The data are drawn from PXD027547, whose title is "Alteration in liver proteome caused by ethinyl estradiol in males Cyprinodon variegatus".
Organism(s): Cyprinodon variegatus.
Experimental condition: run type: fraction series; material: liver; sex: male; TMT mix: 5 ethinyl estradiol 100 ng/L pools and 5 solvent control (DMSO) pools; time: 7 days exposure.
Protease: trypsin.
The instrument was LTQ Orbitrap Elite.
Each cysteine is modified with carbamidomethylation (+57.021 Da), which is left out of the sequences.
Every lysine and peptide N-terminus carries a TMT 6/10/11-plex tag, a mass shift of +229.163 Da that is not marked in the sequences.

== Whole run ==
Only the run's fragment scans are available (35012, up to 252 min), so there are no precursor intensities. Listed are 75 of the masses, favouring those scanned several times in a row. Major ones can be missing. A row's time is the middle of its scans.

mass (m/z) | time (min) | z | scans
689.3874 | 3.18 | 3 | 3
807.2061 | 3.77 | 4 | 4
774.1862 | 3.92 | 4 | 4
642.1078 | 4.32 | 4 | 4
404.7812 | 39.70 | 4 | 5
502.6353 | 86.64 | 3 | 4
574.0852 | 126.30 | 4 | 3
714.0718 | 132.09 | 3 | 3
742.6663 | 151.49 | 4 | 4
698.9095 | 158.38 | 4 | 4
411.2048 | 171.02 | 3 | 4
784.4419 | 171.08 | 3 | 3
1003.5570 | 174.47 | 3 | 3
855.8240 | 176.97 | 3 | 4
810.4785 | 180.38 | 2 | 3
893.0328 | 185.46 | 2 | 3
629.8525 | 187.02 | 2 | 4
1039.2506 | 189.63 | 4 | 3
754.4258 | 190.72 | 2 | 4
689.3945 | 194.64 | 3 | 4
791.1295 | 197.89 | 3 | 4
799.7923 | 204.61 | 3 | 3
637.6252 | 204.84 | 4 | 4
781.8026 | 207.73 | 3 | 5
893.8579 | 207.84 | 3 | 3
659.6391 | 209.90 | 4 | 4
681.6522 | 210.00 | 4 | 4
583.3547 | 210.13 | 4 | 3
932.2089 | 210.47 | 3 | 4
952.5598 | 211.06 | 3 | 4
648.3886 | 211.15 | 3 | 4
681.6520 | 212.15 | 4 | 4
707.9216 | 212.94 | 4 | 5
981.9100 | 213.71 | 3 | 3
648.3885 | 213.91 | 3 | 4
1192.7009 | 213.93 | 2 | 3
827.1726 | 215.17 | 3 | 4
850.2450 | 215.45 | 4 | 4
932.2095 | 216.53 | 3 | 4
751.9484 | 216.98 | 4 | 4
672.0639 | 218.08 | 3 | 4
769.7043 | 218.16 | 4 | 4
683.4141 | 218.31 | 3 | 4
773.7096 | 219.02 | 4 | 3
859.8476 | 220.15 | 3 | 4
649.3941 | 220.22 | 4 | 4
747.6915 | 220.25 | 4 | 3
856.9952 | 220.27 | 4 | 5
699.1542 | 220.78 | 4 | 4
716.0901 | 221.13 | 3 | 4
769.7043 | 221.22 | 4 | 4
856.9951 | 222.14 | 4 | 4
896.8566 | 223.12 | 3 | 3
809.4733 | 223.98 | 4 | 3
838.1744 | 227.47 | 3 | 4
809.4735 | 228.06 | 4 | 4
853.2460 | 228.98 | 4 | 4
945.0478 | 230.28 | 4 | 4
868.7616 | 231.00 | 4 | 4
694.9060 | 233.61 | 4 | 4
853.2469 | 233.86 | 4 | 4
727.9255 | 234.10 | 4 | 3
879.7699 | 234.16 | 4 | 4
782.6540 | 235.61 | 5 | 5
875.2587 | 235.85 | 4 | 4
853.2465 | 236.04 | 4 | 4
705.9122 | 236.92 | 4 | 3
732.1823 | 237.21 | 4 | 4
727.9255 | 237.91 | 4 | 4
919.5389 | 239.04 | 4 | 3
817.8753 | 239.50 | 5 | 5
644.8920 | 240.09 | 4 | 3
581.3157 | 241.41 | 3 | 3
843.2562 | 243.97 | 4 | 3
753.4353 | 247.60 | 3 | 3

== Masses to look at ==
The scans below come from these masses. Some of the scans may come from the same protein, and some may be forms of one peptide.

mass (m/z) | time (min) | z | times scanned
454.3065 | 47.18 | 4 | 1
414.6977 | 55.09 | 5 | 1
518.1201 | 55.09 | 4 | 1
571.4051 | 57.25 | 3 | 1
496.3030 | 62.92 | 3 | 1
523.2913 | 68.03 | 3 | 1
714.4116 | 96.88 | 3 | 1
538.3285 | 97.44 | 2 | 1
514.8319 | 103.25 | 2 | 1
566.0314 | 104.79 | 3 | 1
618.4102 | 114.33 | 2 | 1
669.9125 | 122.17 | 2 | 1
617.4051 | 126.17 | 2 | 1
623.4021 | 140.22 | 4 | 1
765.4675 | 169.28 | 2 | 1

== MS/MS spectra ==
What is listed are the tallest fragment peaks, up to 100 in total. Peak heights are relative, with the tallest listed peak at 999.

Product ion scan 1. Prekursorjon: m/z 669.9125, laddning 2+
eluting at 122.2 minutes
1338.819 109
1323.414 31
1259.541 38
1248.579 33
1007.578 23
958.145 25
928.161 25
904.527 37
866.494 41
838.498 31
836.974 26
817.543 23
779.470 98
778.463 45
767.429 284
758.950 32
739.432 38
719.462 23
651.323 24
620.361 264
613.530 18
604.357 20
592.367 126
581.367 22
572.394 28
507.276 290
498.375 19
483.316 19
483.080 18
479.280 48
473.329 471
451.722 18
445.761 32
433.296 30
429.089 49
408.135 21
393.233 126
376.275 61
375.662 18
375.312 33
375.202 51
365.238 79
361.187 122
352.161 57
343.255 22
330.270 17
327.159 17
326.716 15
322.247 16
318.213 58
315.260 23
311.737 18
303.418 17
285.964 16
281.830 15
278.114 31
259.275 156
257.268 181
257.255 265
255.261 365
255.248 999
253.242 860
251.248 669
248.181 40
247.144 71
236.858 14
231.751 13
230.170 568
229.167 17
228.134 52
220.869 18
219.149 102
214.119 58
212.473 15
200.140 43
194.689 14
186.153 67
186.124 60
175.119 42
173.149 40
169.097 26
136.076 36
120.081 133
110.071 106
Peptide candidates: {"YNIFVPK": "firm, 99%"}
Source protein: Thyroxine-binding globulin (A0A3Q2DP64)
Fragment assignments: 120.081 -> imm. F; 136.076 -> imm. Y; 230.170 -> tag ion; 365.238 -> a1; 375.202 -> int(NIF); 376.275 -> y1; 393.233 -> b1; 473.329 -> y2; 479.280 -> a2; 507.276 -> b2; 572.394 -> y3; 592.367 -> a3; 620.361 -> b3; 719.462 -> y4; 739.432 -> a4; 767.429 -> b4; 838.498 -> a5; 866.494 -> b5; 1338.819 -> precursor

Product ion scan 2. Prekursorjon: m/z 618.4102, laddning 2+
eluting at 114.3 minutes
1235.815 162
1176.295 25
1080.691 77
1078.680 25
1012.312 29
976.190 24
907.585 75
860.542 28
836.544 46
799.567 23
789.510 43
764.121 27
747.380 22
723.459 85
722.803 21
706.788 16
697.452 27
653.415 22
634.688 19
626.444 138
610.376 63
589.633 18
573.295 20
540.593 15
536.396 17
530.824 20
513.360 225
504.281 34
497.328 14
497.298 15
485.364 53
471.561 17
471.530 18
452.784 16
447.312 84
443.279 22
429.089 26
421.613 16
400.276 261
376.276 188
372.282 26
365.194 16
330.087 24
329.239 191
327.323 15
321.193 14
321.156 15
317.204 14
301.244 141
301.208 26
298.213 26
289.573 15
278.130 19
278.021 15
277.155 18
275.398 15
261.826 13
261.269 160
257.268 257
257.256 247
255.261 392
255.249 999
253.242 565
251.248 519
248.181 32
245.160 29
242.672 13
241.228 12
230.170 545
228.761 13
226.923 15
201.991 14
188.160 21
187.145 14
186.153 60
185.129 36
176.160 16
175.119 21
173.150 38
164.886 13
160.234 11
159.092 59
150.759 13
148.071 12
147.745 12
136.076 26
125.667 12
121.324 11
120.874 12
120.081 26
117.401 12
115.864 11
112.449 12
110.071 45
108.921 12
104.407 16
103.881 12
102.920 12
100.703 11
Peptide candidates: {"VAILYAK": "firm, 99%"}
Source protein: ST13 Hsp70 interacting protein (A0A3Q2E096)
Fragment assignments: 136.076 -> imm. Y; 230.170 -> tag ion; 298.213 -> int(AIL); 301.244 -> a1; 329.239 -> b1; 372.282 -> a2; 376.276 -> y1; 400.276 -> b2; 447.312 -> y2; 485.364 -> a3; 513.360 -> b3; 610.376 -> y3; 626.444 -> b4; 723.459 -> y4; 789.510 -> b5; 836.544 -> y5; 860.542 -> b6; 907.585 -> y6; 1235.815 -> precursor

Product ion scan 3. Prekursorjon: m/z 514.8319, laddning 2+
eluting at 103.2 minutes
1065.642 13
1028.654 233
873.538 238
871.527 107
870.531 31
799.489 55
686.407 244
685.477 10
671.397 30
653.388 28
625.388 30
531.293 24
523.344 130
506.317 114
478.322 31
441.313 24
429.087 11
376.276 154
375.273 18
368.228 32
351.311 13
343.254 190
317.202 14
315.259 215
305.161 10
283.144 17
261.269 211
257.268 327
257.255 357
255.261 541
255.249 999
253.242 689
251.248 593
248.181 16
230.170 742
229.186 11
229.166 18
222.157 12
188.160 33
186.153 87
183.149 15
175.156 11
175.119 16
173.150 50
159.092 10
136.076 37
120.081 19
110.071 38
Peptide candidates: unassigned

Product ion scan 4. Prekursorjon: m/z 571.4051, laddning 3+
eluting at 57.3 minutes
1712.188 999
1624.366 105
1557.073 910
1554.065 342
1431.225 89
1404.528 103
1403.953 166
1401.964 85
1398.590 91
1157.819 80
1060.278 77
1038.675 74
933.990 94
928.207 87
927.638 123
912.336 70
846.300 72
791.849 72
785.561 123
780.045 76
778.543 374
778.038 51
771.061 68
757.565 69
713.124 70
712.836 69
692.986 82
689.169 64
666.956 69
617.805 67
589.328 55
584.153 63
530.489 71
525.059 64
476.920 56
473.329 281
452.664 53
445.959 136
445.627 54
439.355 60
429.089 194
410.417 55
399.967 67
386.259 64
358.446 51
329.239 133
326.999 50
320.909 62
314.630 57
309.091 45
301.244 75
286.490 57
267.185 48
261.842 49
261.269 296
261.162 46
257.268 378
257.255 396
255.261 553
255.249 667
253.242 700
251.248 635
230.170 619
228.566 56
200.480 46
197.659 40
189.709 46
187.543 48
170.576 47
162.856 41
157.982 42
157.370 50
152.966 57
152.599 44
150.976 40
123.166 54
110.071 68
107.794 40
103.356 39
Peptide candidates: no peptide assigned

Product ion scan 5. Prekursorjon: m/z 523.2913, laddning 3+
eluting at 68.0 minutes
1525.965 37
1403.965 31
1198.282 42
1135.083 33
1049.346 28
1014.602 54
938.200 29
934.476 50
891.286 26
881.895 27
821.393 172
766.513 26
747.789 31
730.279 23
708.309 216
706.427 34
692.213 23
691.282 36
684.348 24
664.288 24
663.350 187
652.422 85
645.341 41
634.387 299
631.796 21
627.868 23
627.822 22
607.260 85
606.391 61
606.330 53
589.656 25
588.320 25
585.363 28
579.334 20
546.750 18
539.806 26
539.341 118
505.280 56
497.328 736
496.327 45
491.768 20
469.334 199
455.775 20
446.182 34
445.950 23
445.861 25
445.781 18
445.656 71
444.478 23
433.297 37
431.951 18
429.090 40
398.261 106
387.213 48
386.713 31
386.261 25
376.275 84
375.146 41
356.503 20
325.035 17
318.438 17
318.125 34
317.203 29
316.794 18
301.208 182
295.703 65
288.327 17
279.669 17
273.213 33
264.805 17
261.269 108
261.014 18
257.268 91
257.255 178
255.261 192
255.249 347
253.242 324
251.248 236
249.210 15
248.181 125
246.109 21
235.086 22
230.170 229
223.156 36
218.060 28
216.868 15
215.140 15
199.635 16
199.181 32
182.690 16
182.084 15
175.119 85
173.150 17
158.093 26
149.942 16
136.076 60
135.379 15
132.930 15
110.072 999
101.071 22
Peptide candidates: {"APVHIITGSAGCR": "firm, 99%"}
Source protein: Purple acid phosphatase (A0A3Q2DAN3)
Fragment assignments: 110.072 -> imm. H; 158.093 -> y1-NH3; 175.119 -> y1; 215.140 -> int(IT); 218.060 -> int(GC); 230.170 -> tag ion; 246.109 -> int(TGS); 273.213 -> a1; 301.208 -> b1; 318.125 -> y2-NH3; 375.146 -> y3-NH3; 398.261 -> b2; 446.182 -> y4-NH3; 469.334 -> a3; 497.328 -> b3; 606.391 -> a4; 607.260 -> y6; 634.387 -> b4; 691.282 -> y7-NH3; 708.309 -> y7; 821.393 -> y8; 934.476 -> y9
Likely also present: STSTGHLIYK/3 at m/z 522.31, with 376.275 -> y1; 505.280 -> b3; 539.341 -> y2; 606.330 -> b4; 652.422 -> y3; 663.350 -> b5

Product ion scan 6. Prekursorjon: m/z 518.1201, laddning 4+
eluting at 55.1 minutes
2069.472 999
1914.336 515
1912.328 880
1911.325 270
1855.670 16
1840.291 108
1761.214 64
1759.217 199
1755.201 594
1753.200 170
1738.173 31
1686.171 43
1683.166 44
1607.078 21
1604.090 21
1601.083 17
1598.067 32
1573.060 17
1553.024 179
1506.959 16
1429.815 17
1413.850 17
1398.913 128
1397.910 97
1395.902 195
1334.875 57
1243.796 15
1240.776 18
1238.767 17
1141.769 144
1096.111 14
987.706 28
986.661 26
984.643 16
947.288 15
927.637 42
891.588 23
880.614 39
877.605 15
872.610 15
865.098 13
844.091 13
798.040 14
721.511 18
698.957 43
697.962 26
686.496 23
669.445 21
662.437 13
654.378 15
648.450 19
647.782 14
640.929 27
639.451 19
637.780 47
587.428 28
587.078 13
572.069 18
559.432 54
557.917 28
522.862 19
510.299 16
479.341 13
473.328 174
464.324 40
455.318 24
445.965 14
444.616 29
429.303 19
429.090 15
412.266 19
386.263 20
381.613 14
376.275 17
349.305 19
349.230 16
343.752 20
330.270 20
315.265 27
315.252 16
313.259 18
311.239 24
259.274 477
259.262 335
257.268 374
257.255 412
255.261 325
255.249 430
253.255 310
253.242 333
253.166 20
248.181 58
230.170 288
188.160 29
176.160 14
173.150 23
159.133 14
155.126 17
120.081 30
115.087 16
Peptide candidates: {"KVVKPKPK": "good, 90%"}
Source protein: H1.0 linker histone (A0A3Q2C803)
Fragment assignments: 230.170 -> tag ion; 343.752 -> b2²⁺; 376.275 -> y1; 381.613 -> b4³⁺; 455.318 -> y2-H2O; 464.324 -> y4²⁺; 473.328 -> y2; 559.432 -> a1; 587.428 -> b1; 686.496 -> b2; 927.637 -> y4

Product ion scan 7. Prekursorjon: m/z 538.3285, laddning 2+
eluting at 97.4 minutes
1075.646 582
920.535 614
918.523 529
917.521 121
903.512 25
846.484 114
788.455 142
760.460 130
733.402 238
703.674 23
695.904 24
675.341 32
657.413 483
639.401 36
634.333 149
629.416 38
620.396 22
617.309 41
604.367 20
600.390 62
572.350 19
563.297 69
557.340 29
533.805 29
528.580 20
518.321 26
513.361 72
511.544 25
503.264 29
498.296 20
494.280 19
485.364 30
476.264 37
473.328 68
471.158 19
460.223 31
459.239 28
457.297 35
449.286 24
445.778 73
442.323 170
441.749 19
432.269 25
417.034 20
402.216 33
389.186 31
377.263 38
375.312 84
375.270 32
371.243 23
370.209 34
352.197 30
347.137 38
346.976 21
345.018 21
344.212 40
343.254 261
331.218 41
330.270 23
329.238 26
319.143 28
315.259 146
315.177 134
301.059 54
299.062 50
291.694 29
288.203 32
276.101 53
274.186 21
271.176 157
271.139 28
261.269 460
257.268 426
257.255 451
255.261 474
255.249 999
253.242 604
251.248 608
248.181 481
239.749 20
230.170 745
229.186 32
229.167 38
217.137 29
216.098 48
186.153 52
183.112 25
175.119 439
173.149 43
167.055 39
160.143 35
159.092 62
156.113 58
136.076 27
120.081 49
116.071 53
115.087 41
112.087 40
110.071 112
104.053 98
Peptide candidates: {"LVASGMLR": "firm, 99%"}
Source protein: H1.0 linker histone (A0A3Q2C803)
Fragment assignments: 104.053 -> imm. M; 112.087 -> imm. R-NH3; 175.119 -> y1; 216.098 -> int(ASG); 230.170 -> tag ion; 271.176 -> y2-NH3; 276.101 -> int(SGM); 288.203 -> y2; 315.259 -> a1; 343.254 -> b1; 347.137 -> int(ASGM); 389.186 -> int(SGML); 402.216 -> y3-NH3; 442.323 -> b2; 459.239 -> y4-NH3; 476.264 -> y4; 485.364 -> a3; 513.361 -> b3; 563.297 -> y5; 600.390 -> b4; 617.309 -> y6-NH3; 629.416 -> a5; 634.333 -> y6; 639.401 -> b5-H2O; 657.413 -> b5; 733.402 -> y7; 760.460 -> a6; 788.455 -> b6; 1075.646 -> precursor

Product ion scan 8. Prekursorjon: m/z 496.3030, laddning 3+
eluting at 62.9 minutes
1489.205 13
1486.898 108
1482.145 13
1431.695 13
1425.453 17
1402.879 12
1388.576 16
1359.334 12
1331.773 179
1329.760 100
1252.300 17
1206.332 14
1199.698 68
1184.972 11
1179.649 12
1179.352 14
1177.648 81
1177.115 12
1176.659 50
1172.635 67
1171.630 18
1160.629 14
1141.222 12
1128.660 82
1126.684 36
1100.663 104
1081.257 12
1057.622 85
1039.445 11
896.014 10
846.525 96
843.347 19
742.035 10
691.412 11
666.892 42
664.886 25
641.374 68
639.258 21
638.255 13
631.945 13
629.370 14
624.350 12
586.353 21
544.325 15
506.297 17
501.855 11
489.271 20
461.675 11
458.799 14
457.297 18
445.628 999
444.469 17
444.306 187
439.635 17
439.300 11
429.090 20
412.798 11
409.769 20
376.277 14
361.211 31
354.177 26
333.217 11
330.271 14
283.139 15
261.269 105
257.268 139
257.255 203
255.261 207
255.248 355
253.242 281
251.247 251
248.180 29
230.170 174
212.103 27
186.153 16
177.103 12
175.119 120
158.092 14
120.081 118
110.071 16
Peptide candidates: {"MQKPNAAIR": "good, 90%"}
Source protein: ST13 Hsp70 interacting protein (A0A3Q2E096)
Fragment assignments: 158.092 -> y1-NH3; 175.119 -> y1; 230.170 -> tag ion; 333.217 -> a1; 361.211 -> b1; 489.271 -> b2; 544.325 -> y5; 624.350 -> y6-NH3; 641.374 -> y6; 846.525 -> b3; 1057.622 -> b5; 1100.663 -> a6; 1126.684 -> y8; 1128.660 -> b6; 1199.698 -> b7; 1486.898 -> precursor

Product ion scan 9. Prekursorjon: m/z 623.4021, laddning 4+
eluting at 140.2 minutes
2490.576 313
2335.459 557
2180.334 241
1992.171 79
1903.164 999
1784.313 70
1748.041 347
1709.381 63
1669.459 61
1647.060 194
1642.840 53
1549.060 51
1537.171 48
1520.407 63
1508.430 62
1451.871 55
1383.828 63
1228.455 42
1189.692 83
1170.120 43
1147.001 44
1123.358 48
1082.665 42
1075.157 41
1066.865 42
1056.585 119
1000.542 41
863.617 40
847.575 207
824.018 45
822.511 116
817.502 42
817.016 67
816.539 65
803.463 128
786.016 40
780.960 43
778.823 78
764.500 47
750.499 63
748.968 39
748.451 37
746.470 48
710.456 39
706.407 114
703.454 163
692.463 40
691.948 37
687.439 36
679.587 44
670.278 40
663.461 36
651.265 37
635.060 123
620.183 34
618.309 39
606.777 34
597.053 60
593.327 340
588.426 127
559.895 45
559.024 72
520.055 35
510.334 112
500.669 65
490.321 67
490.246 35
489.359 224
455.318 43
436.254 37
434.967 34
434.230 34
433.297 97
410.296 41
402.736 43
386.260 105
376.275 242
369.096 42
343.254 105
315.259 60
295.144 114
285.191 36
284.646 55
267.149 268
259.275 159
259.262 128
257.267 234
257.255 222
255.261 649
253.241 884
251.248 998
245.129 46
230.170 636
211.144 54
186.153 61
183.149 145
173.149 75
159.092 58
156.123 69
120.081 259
Peptide candidates: {"LFKPKPEFLDVLK": "firm, 99%"}
Source protein: Thyroxine-binding globulin (A0A3Q2DP64)
Fragment assignments: 120.081 -> imm. F; 230.170 -> tag ion; 315.259 -> a1; 343.254 -> b1; 376.275 -> y1; 489.359 -> y2; 490.321 -> b2; 559.024 -> b8³⁺; 588.426 -> y3; 635.060 -> b10³⁺; 703.454 -> y4; 764.500 -> b7²⁺; 816.539 -> y5; 822.511 -> y10²⁺; 847.575 -> b3; 1189.692 -> y8; 1903.164 -> b10; 2490.576 -> precursor

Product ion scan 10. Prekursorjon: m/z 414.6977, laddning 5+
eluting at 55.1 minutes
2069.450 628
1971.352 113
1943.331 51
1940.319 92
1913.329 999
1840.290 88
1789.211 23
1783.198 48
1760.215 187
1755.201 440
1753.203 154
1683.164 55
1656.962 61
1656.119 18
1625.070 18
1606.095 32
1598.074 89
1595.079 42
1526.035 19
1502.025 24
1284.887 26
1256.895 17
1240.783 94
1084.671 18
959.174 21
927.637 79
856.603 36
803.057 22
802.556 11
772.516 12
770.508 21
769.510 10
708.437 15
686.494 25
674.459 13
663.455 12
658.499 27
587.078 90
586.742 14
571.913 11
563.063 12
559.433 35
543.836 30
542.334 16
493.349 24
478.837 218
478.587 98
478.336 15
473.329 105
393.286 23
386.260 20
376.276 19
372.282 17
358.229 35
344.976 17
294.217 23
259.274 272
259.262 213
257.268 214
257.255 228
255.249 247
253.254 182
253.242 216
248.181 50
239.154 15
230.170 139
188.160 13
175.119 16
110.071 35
Same neutral mass as scan 6, at another charge and at about the same time. Recurring here: scan 6's b2, y1, y2 and y4.
Peptide candidates: {"KVVKPKPK": "good, 90%"}
Source protein: H1.0 linker histone (A0A3Q2C803)
Fragment assignments: 230.170 -> tag ion; 294.217 -> b1²⁺; 376.276 -> y1; 393.286 -> b3²⁺; 473.329 -> y2; 559.433 -> a1; 571.913 -> b4²⁺; 658.499 -> a2; 686.494 -> b2; 927.637 -> y4; 1284.887 -> y5; 2069.450 -> precursor

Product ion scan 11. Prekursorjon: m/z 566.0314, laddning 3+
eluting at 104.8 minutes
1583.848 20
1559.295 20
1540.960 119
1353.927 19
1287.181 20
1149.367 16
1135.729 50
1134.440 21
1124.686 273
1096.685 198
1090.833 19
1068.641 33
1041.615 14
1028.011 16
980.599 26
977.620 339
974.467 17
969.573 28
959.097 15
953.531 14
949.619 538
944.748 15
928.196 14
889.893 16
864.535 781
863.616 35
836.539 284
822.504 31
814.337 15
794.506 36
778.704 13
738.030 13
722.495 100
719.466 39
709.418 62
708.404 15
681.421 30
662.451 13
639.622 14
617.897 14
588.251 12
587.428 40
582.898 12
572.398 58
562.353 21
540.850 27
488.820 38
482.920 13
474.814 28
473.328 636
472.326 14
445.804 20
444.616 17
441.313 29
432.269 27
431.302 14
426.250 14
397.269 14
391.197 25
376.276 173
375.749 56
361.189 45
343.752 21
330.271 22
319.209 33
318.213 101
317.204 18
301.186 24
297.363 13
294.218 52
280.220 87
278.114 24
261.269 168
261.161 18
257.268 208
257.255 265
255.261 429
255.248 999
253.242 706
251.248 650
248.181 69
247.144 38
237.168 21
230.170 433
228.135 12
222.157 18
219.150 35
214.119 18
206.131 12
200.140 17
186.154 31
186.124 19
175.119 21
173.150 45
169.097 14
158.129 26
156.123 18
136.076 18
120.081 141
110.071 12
Against scan 1, the neutral mass is about 357.26 Da heavier. Shared peaks include that scan's y1, y2, y3 and y4. Shifted by that mass: scan 1's b2 to 864.535 (b3 here), b3 to 977.620 (b4 here), b4 to 1124.686 (b5 here).
Peptide candidates: {"KYNIFVPK": "firm, 99%"}
Source protein: Thyroxine-binding globulin (A0A3Q2DP64)
Fragment assignments: 120.081 -> imm. F; 136.076 -> imm. Y; 230.170 -> tag ion; 237.168 -> y2²⁺; 294.218 -> b1²⁺; 375.749 -> b2²⁺; 376.276 -> y1; 391.197 -> int(YNI); 473.328 -> y2; 572.398 -> y3; 587.428 -> b1; 719.466 -> y4; 722.495 -> a2; 836.539 -> a3; 864.535 -> b3; 949.619 -> a4; 977.620 -> b4; 1096.685 -> a5; 1124.686 -> b5

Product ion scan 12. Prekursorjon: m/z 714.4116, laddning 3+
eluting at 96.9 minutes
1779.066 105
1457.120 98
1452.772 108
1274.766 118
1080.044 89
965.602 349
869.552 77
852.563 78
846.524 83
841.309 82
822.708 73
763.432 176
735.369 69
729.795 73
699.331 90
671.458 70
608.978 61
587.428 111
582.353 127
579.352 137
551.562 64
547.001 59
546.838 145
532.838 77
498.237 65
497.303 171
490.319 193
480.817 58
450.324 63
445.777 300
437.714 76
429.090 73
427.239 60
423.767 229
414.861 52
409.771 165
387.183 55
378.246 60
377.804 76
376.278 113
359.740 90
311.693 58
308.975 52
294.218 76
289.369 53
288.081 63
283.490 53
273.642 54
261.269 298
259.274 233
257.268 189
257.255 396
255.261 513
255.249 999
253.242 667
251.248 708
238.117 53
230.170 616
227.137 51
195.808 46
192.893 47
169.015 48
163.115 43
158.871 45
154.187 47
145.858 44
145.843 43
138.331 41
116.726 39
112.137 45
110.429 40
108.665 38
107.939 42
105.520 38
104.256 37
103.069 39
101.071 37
Peptide candidates: {"KMQFVASQCLNK": "good, 90%"}
Source protein: Threonine aldolase 1 (A0A3Q2DHE5)
Fragment assignments: 101.071 -> imm. Q; 230.170 -> tag ion; 294.218 -> b1²⁺; 359.740 -> b2²⁺; 376.278 -> y1; 423.767 -> b3²⁺; 490.319 -> y2; 497.303 -> b4²⁺; 546.838 -> b5²⁺; 582.353 -> b6²⁺; 587.428 -> b1; 763.432 -> y4; 846.524 -> b3

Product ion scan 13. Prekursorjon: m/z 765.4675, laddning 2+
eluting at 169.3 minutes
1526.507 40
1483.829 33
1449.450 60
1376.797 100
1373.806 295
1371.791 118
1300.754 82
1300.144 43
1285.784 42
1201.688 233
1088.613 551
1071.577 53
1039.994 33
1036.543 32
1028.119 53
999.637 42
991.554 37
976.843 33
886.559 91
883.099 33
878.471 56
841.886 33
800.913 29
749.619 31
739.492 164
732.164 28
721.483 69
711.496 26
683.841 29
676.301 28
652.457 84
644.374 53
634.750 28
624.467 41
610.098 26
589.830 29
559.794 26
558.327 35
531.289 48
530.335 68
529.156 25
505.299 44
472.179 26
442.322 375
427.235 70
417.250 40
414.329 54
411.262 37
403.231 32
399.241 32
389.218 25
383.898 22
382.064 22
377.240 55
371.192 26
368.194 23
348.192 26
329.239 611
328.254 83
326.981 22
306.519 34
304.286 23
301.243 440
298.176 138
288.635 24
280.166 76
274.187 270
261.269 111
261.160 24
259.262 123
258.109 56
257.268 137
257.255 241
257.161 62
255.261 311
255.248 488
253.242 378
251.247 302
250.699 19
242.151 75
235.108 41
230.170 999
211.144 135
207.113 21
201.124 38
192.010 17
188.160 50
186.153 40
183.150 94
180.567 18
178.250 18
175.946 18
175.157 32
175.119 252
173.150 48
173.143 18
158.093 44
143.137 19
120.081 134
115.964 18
Peptide candidates: {"VLPLSFLQEVR": "firm, 99%"}
Source protein: Threonine aldolase 1 (A0A3Q2DHE5)
Fragment assignments: 120.081 -> imm. F; 158.093 -> y1-NH3; 175.119 -> y1; 230.170 -> tag ion; 257.161 -> y2-NH3; 274.187 -> y2; 280.166 -> int(PLS-H2O); 298.176 -> int(PLS); 301.243 -> a1; 329.239 -> b1; 348.192 -> int(LSF); 371.192 -> int(LQE); 389.218 -> int(FLQ); 403.231 -> y3; 411.262 -> int(LPLS); 414.329 -> a2; 442.322 -> b2; 531.289 -> y4; 558.327 -> int(PLSFL); 624.467 -> a4; 644.374 -> y5; 652.457 -> b4; 711.496 -> a5; 721.483 -> b5-H2O; 739.492 -> b5; 878.471 -> y7; 886.559 -> b6; 991.554 -> y8; 999.637 -> b7; 1071.577 -> y9-NH3; 1088.613 -> y9; 1201.688 -> y10

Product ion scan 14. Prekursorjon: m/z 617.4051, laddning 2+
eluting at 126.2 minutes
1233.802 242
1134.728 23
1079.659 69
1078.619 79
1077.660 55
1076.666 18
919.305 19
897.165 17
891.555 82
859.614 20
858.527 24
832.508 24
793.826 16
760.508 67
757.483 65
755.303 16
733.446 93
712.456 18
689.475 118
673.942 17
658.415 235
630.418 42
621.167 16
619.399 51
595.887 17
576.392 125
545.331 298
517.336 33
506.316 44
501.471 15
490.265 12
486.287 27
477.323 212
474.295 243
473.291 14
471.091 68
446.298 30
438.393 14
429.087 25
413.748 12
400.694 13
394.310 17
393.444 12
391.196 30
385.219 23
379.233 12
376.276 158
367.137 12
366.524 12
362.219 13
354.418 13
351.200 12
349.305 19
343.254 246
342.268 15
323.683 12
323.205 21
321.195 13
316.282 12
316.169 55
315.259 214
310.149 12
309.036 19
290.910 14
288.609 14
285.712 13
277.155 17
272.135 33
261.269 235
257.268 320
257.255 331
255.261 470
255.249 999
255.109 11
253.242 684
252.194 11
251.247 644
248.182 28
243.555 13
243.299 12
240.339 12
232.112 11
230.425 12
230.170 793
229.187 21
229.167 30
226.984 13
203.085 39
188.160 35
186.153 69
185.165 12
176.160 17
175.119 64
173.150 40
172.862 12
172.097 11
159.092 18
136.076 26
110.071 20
Peptide candidates: {"IMALVTK": "good, 95%"}
Source protein: ST13 Hsp70 interacting protein (A0A3Q2E096)
Fragment assignments: 230.170 -> tag ion; 315.259 -> a1; 316.169 -> int(MAL); 343.254 -> b1; 376.276 -> y1; 446.298 -> a2; 474.295 -> b2; 477.323 -> y2; 517.336 -> a3; 545.331 -> b3; 576.392 -> y3; 630.418 -> a4; 658.415 -> b4; 689.475 -> y4; 757.483 -> b5; 760.508 -> y5; 858.527 -> b6; 891.555 -> y6; 1233.802 -> precursor

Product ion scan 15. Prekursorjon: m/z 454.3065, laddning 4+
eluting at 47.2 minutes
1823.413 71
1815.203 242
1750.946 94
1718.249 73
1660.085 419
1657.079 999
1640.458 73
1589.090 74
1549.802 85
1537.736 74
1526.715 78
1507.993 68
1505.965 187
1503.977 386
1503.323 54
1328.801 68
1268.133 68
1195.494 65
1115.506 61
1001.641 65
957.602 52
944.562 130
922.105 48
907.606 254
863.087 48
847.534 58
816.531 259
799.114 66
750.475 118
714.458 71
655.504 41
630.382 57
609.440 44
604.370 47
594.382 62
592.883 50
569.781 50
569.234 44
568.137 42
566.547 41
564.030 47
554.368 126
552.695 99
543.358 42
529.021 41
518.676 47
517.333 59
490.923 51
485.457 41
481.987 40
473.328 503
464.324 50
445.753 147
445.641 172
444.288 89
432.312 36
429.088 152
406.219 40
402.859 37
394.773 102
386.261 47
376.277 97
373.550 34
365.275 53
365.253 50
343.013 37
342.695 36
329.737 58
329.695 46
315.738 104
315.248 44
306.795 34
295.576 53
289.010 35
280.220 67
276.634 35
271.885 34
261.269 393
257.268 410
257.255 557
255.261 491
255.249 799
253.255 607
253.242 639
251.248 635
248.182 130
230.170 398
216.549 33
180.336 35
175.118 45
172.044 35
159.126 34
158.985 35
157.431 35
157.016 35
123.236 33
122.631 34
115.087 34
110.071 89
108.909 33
Peptide candidates: {"KAASAPKPK": "fair, 75%"}
Source protein: H1.0 linker histone (A0A3Q2C803), if the peptide is right
Fragment assignments: 230.170 -> tag ion; 329.737 -> b2²⁺; 365.253 -> b3²⁺; 376.277 -> y1; 444.288 -> b5²⁺; 464.324 -> y4²⁺; 473.328 -> y2; 543.358 -> y6²⁺; 816.531 -> b4; 907.606 -> precursor²⁺

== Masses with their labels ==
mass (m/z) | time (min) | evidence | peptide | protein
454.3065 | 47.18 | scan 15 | KAASAPKPK (uncertain) | H1.0 linker histone (A0A3Q2C803), if the peptide is right
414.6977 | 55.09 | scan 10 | KVVKPKPK | H1.0 linker histone (A0A3Q2C803)
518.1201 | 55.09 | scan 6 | KVVKPKPK | H1.0 linker histone (A0A3Q2C803)
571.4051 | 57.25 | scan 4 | no label | -
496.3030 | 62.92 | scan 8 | MQKPNAAIR | ST13 Hsp70 interacting protein (A0A3Q2E096)
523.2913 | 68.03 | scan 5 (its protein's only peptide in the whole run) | APVHIITGSAGCR | Purple acid phosphatase (A0A3Q2DAN3) (rests on one peptide)
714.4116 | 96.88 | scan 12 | KMQFVASQCLNK | Threonine aldolase 1 (A0A3Q2DHE5)
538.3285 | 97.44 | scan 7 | LVASGMLR | H1.0 linker histone (A0A3Q2C803)
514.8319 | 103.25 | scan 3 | no label | -
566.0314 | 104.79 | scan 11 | KYNIFVPK | Thyroxine-binding globulin (A0A3Q2DP64)
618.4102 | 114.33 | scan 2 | VAILYAK | ST13 Hsp70 interacting protein (A0A3Q2E096)
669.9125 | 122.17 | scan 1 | YNIFVPK | Thyroxine-binding globulin (A0A3Q2DP64)
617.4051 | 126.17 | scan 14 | IMALVTK | ST13 Hsp70 interacting protein (A0A3Q2E096)
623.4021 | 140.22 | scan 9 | LFKPKPEFLDVLK | Thyroxine-binding globulin (A0A3Q2DP64)
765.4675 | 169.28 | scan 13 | VLPLSFLQEVR | Threonine aldolase 1 (A0A3Q2DHE5)

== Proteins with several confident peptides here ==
- Scans 1, 9 and 11: 3 peptides of Thyroxine-binding globulin (A0A3Q2DP64). These scans cover residues 97-109 and 255-262 of its 367 residues.
- Scans 2, 8 and 14: 3 peptides of ST13 Hsp70 interacting protein (A0A3Q2E096). These scans cover residues 150-156, 164-172 and 339-345 of its 356 residues.
- Scans 6, 7 and 10: 2 peptides of H1.0 linker histone (A0A3Q2C803). These scans cover residues 72-79 and 113-120 of its 194 residues. Scan 15 may belong here too.
- Scans 12 and 13: 2 peptides of Threonine aldolase 1 (A0A3Q2DHE5). These scans cover residues 201-211 and 405-416 of its 421 residues.